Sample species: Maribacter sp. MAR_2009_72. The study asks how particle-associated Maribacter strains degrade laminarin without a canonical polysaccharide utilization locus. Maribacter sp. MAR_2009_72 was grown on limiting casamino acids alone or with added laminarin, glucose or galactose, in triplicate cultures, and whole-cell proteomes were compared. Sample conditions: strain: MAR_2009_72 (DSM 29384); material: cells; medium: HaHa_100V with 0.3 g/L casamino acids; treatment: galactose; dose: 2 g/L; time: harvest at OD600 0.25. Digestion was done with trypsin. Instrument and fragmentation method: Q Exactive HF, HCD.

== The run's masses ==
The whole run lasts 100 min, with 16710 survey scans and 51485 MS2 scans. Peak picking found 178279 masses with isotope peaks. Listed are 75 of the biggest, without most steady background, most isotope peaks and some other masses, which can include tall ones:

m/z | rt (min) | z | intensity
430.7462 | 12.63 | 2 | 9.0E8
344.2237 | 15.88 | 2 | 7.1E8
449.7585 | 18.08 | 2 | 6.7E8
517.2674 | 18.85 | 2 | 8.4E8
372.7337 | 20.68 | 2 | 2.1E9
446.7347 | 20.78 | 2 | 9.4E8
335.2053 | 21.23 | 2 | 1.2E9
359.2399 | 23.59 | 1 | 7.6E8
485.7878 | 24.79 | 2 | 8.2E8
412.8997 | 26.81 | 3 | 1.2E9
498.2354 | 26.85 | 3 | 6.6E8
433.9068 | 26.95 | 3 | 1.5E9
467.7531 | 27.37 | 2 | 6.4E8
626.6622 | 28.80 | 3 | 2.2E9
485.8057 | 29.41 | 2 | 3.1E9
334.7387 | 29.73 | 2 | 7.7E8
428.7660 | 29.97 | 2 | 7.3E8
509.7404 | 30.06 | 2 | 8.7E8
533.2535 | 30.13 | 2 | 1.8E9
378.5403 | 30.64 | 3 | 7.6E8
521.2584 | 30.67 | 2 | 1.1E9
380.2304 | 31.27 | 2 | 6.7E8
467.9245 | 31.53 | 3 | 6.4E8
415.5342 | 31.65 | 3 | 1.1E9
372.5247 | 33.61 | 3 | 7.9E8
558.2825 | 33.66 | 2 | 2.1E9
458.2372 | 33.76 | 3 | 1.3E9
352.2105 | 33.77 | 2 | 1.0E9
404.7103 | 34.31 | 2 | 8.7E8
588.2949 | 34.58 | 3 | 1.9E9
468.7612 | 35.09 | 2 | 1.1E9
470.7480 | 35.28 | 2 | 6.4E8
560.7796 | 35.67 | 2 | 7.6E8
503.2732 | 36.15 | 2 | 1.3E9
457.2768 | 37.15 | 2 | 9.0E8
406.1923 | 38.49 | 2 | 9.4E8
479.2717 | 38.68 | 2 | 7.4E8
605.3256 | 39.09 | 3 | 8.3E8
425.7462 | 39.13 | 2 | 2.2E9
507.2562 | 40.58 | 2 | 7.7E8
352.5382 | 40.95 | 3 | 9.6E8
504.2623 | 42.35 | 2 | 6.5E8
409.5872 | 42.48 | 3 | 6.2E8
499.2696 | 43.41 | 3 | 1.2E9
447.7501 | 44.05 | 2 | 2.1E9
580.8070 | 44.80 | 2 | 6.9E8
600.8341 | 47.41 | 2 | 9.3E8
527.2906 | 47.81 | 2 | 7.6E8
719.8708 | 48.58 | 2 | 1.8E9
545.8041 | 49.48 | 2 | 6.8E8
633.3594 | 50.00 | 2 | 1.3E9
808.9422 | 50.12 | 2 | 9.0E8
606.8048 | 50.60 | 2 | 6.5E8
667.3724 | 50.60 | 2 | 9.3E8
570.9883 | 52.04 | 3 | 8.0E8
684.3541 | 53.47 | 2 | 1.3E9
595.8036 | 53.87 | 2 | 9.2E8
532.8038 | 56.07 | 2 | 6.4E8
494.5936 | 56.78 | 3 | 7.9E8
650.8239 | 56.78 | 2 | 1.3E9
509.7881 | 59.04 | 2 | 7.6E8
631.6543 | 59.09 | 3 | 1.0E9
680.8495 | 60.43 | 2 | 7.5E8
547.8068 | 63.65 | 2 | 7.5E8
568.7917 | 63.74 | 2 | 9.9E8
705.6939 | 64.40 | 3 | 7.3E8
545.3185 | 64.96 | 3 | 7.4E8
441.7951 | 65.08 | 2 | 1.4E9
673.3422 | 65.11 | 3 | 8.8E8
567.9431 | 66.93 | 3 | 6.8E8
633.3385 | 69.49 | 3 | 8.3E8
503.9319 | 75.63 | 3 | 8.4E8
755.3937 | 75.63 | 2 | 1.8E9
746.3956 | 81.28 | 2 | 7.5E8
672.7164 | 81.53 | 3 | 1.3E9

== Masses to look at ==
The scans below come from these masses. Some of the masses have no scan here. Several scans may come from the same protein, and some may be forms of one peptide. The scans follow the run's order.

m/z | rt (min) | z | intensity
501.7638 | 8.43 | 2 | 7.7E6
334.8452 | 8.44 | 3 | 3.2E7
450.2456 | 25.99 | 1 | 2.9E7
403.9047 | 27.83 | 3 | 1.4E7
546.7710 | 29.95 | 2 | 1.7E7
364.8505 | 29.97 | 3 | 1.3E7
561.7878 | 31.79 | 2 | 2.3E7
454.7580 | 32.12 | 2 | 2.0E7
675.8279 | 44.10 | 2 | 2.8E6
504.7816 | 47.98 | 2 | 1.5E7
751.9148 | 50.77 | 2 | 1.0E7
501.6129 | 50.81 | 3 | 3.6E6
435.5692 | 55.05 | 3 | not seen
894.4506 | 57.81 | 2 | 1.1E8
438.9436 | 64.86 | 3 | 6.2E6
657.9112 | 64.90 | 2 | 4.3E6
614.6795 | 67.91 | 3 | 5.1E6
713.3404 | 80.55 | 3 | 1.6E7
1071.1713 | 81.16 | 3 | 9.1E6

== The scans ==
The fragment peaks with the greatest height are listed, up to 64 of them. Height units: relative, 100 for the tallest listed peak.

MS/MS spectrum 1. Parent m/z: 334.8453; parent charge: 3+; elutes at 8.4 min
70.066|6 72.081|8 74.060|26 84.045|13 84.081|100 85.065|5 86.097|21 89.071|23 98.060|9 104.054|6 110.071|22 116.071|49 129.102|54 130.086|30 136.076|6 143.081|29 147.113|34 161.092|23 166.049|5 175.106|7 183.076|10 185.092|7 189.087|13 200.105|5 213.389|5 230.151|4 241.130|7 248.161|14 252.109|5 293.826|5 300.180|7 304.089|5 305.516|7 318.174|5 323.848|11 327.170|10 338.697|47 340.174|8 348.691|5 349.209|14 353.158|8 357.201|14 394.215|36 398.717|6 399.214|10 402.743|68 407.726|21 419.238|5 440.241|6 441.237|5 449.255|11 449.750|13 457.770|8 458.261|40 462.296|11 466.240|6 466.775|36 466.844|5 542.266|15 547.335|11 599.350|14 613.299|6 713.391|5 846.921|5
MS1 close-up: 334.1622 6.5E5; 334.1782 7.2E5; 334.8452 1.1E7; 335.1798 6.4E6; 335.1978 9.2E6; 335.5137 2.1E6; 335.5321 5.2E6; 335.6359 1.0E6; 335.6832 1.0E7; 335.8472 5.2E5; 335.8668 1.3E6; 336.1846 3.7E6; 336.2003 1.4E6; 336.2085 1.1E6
Fragment annotation:
mz,ion
74.060,y1^2
84.081,Imm-K-NH3
86.097,Imm-L/I
110.071,Imm-H
116.071,y2-NH3^2
129.102,y1-H2O
130.086,y1-NH3
147.113,y1
161.092,a2
175.106,y3^2
189.087,b2
230.151,y2-H2O
248.161,y2
300.180,y5^2
348.691,y6-NH3^2
349.209,y3
353.158,internal-TNH
357.201,y6^2
398.717,y7-H2O^2
399.214,y7-NH3^2
407.726,y7^2
462.296,y4
466.240,internal-TNHI
599.350,y5
713.391,y6
Putative IDs:
  STTNHITTK (prob. 99%)

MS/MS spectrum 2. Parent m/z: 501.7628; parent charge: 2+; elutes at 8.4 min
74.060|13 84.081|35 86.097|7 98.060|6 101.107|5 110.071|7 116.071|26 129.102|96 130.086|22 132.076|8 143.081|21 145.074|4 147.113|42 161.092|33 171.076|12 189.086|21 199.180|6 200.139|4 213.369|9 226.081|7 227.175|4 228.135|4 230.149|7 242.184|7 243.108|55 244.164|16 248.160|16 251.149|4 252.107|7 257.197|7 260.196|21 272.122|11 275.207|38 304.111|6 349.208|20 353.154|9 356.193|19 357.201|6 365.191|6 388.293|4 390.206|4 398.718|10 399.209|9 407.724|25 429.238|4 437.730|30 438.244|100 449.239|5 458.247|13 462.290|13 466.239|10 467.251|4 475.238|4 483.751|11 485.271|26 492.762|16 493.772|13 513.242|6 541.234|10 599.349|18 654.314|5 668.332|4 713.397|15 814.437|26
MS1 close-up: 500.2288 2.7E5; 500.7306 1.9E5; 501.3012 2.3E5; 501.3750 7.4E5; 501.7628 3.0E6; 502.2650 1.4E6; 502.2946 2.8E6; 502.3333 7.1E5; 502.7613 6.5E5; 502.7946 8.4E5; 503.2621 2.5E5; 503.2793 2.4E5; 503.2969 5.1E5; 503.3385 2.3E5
Same neutral mass as scan 1, at another charge and at about the same time. Shared peaks include that scan's y1, y2, y3, y4, y5, y6, y6^2 and y7^2.
Fragment annotation:
mz,ion
74.060,Imm-T
84.081,Imm-K-NH3
86.097,Imm-L/I
101.107,Imm-K
110.071,Imm-H
129.102,y1-H2O
130.086,y1-NH3
147.113,y1
161.092,a2
171.076,b2-H2O
189.086,b2
230.149,y2-H2O
248.160,y2
272.122,b3-H2O
349.208,y3
353.154,internal-TNH
357.201,y6^2
365.191,internal-NHI
398.718,y7-H2O^2
399.209,y7-NH3^2
407.724,y7^2
449.239,y8-H2O^2
458.247,y8^2
462.290,y4
466.239,internal-TNHI
492.762,precursor-H2O^2
513.242,a5
541.234,b5
599.349,y5
654.314,b6
713.397,y6
814.437,y7
Putative IDs:
  STTNHITTK (prob. 99%)

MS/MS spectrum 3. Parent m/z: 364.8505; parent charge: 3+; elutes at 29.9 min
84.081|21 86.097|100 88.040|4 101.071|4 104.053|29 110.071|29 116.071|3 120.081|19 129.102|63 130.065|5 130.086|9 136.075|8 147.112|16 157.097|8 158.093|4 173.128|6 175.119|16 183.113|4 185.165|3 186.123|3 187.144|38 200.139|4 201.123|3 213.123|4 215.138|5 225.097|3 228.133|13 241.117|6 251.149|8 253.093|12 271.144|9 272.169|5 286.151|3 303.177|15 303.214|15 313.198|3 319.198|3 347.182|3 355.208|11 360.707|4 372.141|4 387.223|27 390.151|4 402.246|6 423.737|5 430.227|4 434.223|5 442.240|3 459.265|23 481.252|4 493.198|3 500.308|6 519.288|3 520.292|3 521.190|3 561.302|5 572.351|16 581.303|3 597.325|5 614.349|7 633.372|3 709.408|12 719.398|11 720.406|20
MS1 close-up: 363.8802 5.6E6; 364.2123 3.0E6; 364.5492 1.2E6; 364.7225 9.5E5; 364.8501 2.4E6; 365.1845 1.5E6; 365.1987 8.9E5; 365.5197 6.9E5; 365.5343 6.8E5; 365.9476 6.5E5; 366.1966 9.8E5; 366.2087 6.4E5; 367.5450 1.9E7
Fragment annotation:
mz,ion
86.097,Imm-L/I
88.040,Imm-D
104.053,Imm-M
110.071,Imm-H
158.093,y1-NH3
175.119,y1
228.133,internal-VGA
286.151,y3-NH3
303.177,y3
355.208,y7^2
390.151,internal-DHH
402.246,y4
423.737,y8^2
442.240,y5-NH3
459.265,y5
481.252,y9^2
493.198,a4
521.190,b4
572.351,y6
709.408,y7
Putative IDs:
  MDHHLGVGAR (prob. 99%)

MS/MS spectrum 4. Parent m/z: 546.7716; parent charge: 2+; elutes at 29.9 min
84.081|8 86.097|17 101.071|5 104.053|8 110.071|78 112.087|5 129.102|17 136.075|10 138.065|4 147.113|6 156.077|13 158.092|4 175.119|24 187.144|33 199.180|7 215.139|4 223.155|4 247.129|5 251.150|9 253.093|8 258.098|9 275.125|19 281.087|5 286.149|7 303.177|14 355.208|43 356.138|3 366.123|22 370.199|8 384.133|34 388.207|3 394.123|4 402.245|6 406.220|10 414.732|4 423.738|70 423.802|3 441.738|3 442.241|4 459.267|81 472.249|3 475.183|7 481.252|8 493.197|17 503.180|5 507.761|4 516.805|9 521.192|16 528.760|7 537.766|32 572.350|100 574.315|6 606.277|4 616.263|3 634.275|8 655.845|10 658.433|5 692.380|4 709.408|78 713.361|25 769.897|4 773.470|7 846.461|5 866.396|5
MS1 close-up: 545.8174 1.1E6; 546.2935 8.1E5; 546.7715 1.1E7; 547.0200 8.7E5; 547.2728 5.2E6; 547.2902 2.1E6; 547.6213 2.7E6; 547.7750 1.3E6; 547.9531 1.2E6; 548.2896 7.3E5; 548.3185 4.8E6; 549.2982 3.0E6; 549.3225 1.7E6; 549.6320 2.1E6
The same neutral mass as scan 3, at another charge and at about the same time. Shared peaks include that scan's y3, y4, y5, y6, y7, y7^2, y8^2 and y9^2.
Fragment annotation:
mz,ion
86.097,Imm-L/I
104.053,Imm-M
110.071,Imm-H
112.087,Imm-R-NH3
158.092,y1-NH3
175.119,y1
223.155,internal-HL-CO
247.129,internal-HH-CO
251.150,internal-HL
253.093,internal-DH
275.125,internal-HH
286.149,y3-NH3
303.177,y3
355.208,y7^2
356.138,a3
366.123,b3-H2O
384.133,b3
388.207,internal-HHL
402.245,y4
423.738,y8^2
442.241,y5-NH3
459.267,y5
472.249,y9-H2O^2
481.252,y9^2
493.197,a4
503.180,b4-H2O
521.192,b4
537.766,precursor-H2O^2
572.350,y6
606.277,a5
616.263,b5-H2O
634.275,b5
692.380,y7-NH3
709.408,y7
846.461,y8
Putative IDs:
  MDHHLGVGAR (prob. 99%)

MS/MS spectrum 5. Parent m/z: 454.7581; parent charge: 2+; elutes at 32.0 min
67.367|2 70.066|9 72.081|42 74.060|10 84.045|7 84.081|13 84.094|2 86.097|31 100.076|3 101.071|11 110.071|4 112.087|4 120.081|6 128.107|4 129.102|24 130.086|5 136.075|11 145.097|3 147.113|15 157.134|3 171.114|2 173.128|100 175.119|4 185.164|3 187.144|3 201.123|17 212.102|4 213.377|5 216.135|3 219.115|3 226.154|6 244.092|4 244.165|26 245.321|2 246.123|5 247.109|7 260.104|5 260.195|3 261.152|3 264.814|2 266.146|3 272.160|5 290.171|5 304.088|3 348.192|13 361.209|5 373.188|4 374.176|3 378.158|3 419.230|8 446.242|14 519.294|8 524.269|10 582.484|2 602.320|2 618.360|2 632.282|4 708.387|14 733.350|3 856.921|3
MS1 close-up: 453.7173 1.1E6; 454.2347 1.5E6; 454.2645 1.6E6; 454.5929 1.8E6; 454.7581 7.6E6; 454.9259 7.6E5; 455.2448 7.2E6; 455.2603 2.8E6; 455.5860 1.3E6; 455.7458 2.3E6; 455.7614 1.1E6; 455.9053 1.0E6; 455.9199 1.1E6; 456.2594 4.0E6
Fragment annotation:
mz,ion
72.081,Imm-V
74.060,a1
84.081,Imm-K-NH3
86.097,Imm-L/I
129.102,y1-H2O
130.086,y1-NH3
136.075,Imm-Y
147.113,y1
171.114,internal-VA
173.128,a2
201.123,b2
244.165,a3
272.160,b3
290.171,y2
348.192,internal-AIY
361.209,y3
419.230,internal-AIYA
446.242,precursor-NH3^2
524.269,y4
708.387,y6
Putative IDs:
  TVAIYAE[Methyl]K (prob. 90%)

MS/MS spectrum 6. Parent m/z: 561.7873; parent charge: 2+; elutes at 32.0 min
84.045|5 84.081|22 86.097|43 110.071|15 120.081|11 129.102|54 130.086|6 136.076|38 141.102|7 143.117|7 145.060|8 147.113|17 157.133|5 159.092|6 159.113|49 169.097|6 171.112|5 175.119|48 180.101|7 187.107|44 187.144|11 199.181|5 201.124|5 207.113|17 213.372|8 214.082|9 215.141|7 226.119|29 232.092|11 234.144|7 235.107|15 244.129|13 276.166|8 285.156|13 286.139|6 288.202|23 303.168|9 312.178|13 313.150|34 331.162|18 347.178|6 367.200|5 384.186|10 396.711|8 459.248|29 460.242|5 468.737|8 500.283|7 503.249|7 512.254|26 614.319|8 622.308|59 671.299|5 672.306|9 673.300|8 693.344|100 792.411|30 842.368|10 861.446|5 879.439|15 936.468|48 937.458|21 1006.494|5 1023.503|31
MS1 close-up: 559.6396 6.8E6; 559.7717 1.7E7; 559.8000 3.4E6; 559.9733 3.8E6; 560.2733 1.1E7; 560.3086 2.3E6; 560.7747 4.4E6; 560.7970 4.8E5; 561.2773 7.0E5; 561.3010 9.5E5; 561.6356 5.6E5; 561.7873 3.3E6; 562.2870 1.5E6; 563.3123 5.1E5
Fragment annotation:
mz,ion
110.071,Imm-H
120.081,Imm-F
136.076,Imm-Y
143.117,internal-VA-CO
145.060,internal-SG
159.113,a2
169.097,b2-H2O
171.112,internal-VA
175.119,y1
187.107,b2
207.113,internal-AY-CO
214.082,internal-SGS-H2O
226.119,b3-H2O
232.092,internal-SGS
235.107,internal-AY
244.129,b3
303.168,a4
312.178,y2
313.150,b4-H2O
331.162,b4
347.178,y5^2
396.711,y6^2
459.248,y3
468.737,y8^2
503.249,y9-H2O^2
512.254,y9^2
622.308,y4
693.344,y5
792.411,y6
861.446,y7-H2O
879.439,y7
936.468,y8
1023.503,y9
Putative IDs:
  VSGSVAYFHR (prob. 99%)

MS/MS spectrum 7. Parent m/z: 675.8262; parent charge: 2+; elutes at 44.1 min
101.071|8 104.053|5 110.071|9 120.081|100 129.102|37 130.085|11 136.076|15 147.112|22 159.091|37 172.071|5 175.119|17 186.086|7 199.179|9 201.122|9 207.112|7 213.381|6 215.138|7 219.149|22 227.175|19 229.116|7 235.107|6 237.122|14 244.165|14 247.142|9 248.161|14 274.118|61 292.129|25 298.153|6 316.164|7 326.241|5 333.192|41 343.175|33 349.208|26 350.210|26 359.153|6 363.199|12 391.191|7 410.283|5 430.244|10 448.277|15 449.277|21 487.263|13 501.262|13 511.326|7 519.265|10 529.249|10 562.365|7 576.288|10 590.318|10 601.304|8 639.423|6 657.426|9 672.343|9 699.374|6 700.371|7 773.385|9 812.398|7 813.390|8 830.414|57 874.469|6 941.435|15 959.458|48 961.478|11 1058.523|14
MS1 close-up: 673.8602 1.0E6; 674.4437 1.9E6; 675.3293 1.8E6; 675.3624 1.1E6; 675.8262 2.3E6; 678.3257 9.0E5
Fragment annotation:
mz,ion
120.081,Imm-F
129.102,y1-H2O
130.085,y1-NH3
147.112,y1
159.091,Imm-W
172.071,internal-NG
186.086,internal-AN
201.122,internal-VE-CO
207.112,internal-SF-CO
219.149,internal-FV-CO
229.116,internal-VE
235.107,internal-SF
247.142,internal-FV
274.118,b3-H2O
292.129,b3
316.164,y2-NH3
333.192,y2
359.153,internal-EGTA
363.199,a4
391.191,b4
430.244,y3
487.263,y4
601.304,y5
672.343,y6
773.385,y7
812.398,y8-H2O
813.390,y8-NH3
830.414,y8
941.435,y9-H2O
959.458,y9
1058.523,y10
Putative IDs:
  GSFVEGTANGPWK isolated at M+1 (prob. 99%)

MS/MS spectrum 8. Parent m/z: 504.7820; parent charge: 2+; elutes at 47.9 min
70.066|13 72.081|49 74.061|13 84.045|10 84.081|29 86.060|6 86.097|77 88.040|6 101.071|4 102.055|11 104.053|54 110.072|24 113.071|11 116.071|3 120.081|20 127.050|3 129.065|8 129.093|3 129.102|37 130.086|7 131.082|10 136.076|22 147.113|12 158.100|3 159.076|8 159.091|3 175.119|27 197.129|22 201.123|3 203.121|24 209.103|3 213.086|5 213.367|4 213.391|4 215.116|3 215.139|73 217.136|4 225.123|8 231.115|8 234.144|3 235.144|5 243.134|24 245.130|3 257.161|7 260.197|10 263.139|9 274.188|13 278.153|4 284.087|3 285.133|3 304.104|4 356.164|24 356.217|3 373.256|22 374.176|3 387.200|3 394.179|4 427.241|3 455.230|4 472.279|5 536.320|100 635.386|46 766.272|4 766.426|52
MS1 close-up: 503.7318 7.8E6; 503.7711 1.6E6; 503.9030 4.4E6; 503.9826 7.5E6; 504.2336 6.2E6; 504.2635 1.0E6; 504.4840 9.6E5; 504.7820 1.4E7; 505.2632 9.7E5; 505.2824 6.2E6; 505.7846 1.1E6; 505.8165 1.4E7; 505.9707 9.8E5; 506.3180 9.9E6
Fragment annotation:
mz,ion
72.081,Imm-V
84.045,Imm-E-H2O
86.097,Imm-L/I
102.055,a1
104.053,Imm-M
136.076,Imm-Y
175.119,y1
203.121,internal-MV-CO
215.139,a2
217.136,internal-IM-CO
225.123,b2-H2O
231.115,internal-MV
235.144,internal-VY-CO
243.134,b2
245.130,internal-IM
257.161,y2-NH3
263.139,internal-VY
274.188,y2
356.164,b3-H2O
373.256,y3
374.176,b3
394.179,internal-MVY
455.230,b4-H2O
536.320,y4
635.386,y5
766.426,y6
Putative IDs:
  EIMVYVVR (prob. 99%)

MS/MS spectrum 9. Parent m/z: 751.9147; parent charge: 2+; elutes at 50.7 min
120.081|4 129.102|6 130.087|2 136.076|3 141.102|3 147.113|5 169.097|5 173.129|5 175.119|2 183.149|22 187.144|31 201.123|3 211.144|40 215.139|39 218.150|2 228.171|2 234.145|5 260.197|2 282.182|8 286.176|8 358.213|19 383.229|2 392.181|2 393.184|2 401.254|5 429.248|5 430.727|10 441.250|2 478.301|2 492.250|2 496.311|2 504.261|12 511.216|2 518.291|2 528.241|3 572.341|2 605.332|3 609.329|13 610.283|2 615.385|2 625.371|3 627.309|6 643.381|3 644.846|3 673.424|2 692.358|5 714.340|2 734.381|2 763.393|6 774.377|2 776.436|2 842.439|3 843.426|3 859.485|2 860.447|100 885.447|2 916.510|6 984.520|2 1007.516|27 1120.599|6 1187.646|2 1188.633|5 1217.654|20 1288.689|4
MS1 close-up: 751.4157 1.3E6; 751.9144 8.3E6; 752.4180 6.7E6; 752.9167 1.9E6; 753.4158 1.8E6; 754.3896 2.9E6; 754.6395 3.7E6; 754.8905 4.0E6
Fragment annotation:
mz,ion
120.081,Imm-F
129.102,y1-H2O
130.087,y1-NH3
141.102,internal-AP-CO
147.113,y1
169.097,internal-AP
183.149,internal-PL-CO
187.144,a2
211.144,internal-PL
215.139,b2
234.145,y2
282.182,internal-LAP
286.176,b3
358.213,internal-PLF
383.229,b4
429.248,internal-APLF
430.727,y9^2
478.301,b5-H2O
496.311,b5
504.261,y10^2
518.291,y5
528.241,internal-PASSNA
609.329,y12^2
615.385,a6
625.371,b6-H2O
643.381,b6
644.846,y13^2
692.358,y7
763.393,y8
842.439,y9-H2O
843.426,y9-NH3
860.447,y9
1007.516,y10
1120.599,y11
1217.654,y12
1288.689,y13
Putative IDs:
  TLAPLFPASSNAVSK (prob. 99%)

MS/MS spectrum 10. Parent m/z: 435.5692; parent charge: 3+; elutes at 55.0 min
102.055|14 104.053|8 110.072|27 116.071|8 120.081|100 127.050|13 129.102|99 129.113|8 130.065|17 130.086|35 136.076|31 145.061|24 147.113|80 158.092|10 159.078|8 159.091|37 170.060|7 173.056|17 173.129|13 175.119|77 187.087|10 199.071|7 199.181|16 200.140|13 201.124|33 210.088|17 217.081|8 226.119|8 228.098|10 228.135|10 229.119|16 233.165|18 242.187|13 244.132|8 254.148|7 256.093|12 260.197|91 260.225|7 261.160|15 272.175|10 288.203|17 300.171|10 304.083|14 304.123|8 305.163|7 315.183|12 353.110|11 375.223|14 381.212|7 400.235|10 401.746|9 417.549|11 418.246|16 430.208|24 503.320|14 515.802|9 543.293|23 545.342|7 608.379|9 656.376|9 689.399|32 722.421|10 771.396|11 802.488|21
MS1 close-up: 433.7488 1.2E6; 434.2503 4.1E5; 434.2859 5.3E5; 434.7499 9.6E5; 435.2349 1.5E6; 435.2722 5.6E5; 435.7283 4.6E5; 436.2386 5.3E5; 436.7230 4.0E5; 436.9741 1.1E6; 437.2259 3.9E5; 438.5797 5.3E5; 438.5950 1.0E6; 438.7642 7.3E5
Fragment annotation:
mz,ion
129.102,y1-H2O
130.086,y1-NH3
145.061,a2
147.113,y1
159.091,Imm-W
173.056,b2
242.187,y2-H2O
256.093,b3-H2O
260.197,y2
375.223,y3
401.746,y6^2
430.208,internal-WKD
503.320,y4
515.802,y8^2
543.293,internal-IWKD
689.399,y5
802.488,y6
Putative IDs:
  DGTDIIWKDIK isolated at M+1 (prob. 99%)

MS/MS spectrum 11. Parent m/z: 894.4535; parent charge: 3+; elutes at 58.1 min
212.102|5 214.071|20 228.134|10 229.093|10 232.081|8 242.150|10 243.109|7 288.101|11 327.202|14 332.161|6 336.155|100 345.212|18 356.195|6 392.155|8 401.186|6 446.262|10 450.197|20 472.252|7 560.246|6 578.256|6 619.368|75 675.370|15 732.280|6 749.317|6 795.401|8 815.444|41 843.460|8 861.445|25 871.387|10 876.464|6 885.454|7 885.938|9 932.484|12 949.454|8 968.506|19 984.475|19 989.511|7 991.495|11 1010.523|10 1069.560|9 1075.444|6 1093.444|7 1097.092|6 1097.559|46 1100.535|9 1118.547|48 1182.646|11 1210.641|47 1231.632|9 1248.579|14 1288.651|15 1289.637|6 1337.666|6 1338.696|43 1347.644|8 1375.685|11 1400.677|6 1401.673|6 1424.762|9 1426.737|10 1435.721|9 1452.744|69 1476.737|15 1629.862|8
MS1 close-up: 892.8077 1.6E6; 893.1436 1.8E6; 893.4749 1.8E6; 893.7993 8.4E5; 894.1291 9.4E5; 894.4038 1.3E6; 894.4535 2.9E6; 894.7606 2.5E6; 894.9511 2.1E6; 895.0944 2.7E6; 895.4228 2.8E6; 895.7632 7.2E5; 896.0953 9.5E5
Fragment annotation:
mz,ion
795.401,y13^2
861.445,b9
1010.523,y17^2
1288.651,y23-NH3^2
1426.737,y12
Putative IDs:
  STASVQSSLVMYPIYTYGTEAQRK isolated at M+1 (prob. 40%)
  DNYKGSSAVLSALEDEIQSAELTLK (prob. 5%)
  STASVQ[Deamidated]SSLVMYPIYTYGTEAQRK (prob. 5%)

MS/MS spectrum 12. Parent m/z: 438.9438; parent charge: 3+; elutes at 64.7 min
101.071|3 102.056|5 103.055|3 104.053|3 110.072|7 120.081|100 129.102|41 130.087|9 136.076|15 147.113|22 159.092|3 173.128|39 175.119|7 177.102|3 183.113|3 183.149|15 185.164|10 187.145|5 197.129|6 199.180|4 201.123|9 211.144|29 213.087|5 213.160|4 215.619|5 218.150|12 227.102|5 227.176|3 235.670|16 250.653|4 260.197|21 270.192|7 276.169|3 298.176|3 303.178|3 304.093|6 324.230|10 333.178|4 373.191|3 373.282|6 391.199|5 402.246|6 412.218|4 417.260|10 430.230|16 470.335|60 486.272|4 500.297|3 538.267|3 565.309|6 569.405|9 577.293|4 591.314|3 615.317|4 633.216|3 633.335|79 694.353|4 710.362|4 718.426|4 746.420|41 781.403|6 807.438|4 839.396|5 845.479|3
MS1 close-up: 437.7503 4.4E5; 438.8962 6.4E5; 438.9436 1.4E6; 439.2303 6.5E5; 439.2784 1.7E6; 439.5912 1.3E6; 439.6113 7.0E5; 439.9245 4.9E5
Fragment annotation:
mz,ion
120.081,Imm-F
129.102,y1-H2O
130.087,y1-NH3
147.113,y1
183.149,internal-PL-CO
187.145,y3^2
197.129,internal-VP
199.180,internal-LI-CO
211.144,internal-PL
227.176,internal-LI
235.670,y4^2
250.653,b4-H2O^2
260.197,y2
270.192,b2
324.230,internal-PLI
373.282,y3
417.260,b3
470.335,y4
500.297,b4-H2O
569.405,y5
633.335,b5
718.426,a6
746.420,b6
Putative IDs:
  RLFTDLVPLIK (prob. 99%)
Likely also present: VLPSLLEYVQR, charge 3, m/z 439.59; its peaks: y1 175.119, b2 213.160, y2 303.178, y3 402.246, y4 565.309, y5 694.353, y6 807.438

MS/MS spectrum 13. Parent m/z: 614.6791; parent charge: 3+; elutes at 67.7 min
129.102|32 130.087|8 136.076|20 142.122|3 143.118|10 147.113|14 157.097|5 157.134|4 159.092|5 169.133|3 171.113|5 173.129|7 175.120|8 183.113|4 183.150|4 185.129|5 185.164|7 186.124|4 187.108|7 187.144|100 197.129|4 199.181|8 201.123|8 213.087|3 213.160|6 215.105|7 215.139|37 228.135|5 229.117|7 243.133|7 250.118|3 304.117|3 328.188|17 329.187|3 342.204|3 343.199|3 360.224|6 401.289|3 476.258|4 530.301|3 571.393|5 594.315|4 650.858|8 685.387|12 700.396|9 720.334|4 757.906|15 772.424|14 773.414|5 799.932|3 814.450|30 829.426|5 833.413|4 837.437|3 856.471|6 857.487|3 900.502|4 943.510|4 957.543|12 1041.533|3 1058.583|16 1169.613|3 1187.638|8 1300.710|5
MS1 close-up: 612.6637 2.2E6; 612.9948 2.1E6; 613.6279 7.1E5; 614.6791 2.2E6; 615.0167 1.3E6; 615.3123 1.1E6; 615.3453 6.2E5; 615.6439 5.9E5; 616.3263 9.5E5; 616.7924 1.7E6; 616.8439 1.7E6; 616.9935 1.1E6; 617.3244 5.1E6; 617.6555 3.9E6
Fragment annotation:
mz,ion
129.102,y1-H2O
130.087,y1-NH3
147.113,y1
185.164,internal-VL-CO
186.124,internal-GK
187.108,internal-DV-CO
187.144,a2
197.129,b2-H2O
201.123,internal-ID-CO
213.160,internal-VL
215.105,internal-DV
215.139,b2
229.117,internal-ID
243.133,internal-LE
328.188,internal-IDV
342.204,internal-LID
343.199,y6^2
360.224,y3
594.315,y11^2
650.858,y12^2
685.387,y6
700.396,y13^2
757.906,y14^2
772.424,y7
814.450,y15^2
957.543,y9
1058.583,y10
1169.613,y11-H2O
1187.638,y11
1300.710,y12
Putative IDs:
  TLIDVLETGKSPLDNVK (prob. 99%)

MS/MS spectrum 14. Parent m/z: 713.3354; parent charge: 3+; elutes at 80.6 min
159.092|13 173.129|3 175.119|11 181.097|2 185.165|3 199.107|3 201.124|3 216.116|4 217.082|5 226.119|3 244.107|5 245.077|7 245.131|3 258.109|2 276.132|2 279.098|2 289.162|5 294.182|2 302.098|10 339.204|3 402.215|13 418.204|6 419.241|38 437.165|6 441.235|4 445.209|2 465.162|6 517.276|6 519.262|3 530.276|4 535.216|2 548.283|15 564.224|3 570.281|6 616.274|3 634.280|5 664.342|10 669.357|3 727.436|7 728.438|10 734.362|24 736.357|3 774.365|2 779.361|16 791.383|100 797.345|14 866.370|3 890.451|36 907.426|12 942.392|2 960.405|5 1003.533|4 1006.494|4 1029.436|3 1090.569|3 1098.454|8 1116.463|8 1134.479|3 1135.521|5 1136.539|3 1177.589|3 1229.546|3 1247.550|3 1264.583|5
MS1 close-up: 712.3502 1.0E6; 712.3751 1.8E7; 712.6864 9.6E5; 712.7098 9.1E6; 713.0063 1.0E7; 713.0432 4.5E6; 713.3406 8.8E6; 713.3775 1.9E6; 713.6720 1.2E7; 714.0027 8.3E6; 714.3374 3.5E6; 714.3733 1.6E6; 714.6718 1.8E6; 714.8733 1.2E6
Fragment annotation:
mz,ion
159.092,Imm-W
173.129,internal-SL-CO
175.119,y1
201.124,internal-SL
226.119,b3-H2O
244.107,internal-GW
276.132,internal-FQ
279.098,internal-DY
402.215,y3-NH3
419.241,y3
519.262,b5
530.276,y4-H2O
548.283,y4
616.274,b6-H2O
634.280,b6
734.362,y5
774.365,y6-NH3
791.383,y6
797.345,b7
890.451,y7
942.392,b8-H2O
960.405,b8
1003.533,y8
1029.436,b9-H2O
1090.569,y9
1116.463,b10-H2O
1134.479,b10
1177.589,y10
1229.546,b11-H2O
1247.550,b11
Putative IDs:
  VGSFQDYYSSLVGWEPFR isolated at M+1 (prob. 99%)

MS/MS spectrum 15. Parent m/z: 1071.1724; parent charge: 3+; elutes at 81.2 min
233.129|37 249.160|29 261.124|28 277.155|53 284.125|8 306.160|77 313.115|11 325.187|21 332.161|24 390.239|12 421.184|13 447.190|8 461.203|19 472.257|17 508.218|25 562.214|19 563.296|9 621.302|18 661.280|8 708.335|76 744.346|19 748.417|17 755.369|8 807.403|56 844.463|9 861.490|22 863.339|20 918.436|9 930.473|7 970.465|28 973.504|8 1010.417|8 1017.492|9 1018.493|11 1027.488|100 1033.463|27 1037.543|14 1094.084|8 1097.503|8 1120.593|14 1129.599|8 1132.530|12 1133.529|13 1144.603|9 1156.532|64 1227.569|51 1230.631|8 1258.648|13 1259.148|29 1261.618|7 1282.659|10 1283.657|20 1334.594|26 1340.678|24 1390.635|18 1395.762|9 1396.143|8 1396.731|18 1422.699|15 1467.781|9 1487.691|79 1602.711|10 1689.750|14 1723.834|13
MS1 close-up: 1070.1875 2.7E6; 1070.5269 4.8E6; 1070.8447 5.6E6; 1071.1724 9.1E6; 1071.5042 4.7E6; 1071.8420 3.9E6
Fragment annotation:
mz,ion
233.129,internal-PY-CO
249.160,a2
261.124,internal-PY
277.155,b2
284.125,internal-PDA
306.160,y2
325.187,internal-PIN
332.161,internal-PYA
390.239,b3
421.184,y3
447.190,internal-PDAY
461.203,internal-PYAE
472.257,internal-PINF
508.218,y4
562.214,internal-PDAYD
621.302,y5
661.280,internal-PDAYDV
708.335,y6
744.346,y13^2
807.403,y7
844.463,b7-NH3
861.490,b7
970.465,y8
1027.488,y9
1144.603,b10
1156.532,y10
1227.569,y11
1390.635,y12
1422.699,b12
1487.691,y13
1602.711,y14
1689.750,y15
1723.834,b15
Putative IDs:
  YIIPINFPDAYDVSDPYAEGYVSLSDMR isolated at M+1 (prob. 99%)

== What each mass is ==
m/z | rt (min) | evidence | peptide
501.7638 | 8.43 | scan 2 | STTNHITTK
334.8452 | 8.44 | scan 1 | STTNHITTK
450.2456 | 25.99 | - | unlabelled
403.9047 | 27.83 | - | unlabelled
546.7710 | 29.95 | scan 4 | MDHHLGVGAR
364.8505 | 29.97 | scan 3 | MDHHLGVGAR
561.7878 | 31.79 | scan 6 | VSGSVAYFHR
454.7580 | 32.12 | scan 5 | TVAIYAE[Methyl]K
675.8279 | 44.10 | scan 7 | GSFVEGTANGPWK isolated at M+1
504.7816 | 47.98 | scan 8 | EIMVYVVR
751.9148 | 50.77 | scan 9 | TLAPLFPASSNAVSK
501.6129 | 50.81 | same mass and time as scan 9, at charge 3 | TLAPLFPASSNAVSK
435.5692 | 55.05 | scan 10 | DGTDIIWKDIK isolated at M+1
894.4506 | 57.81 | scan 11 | STASVQSSLVMYPIYTYGTEAQRK isolated at M+1 (only a guess)
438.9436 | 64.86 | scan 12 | RLFTDLVPLIK
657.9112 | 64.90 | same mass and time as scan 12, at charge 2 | RLFTDLVPLIK
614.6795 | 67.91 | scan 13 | TLIDVLETGKSPLDNVK
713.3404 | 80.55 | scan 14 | VGSFQDYYSSLVGWEPFR isolated at M+1
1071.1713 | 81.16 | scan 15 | YIIPINFPDAYDVSDPYAEGYVSLSDMR isolated at M+1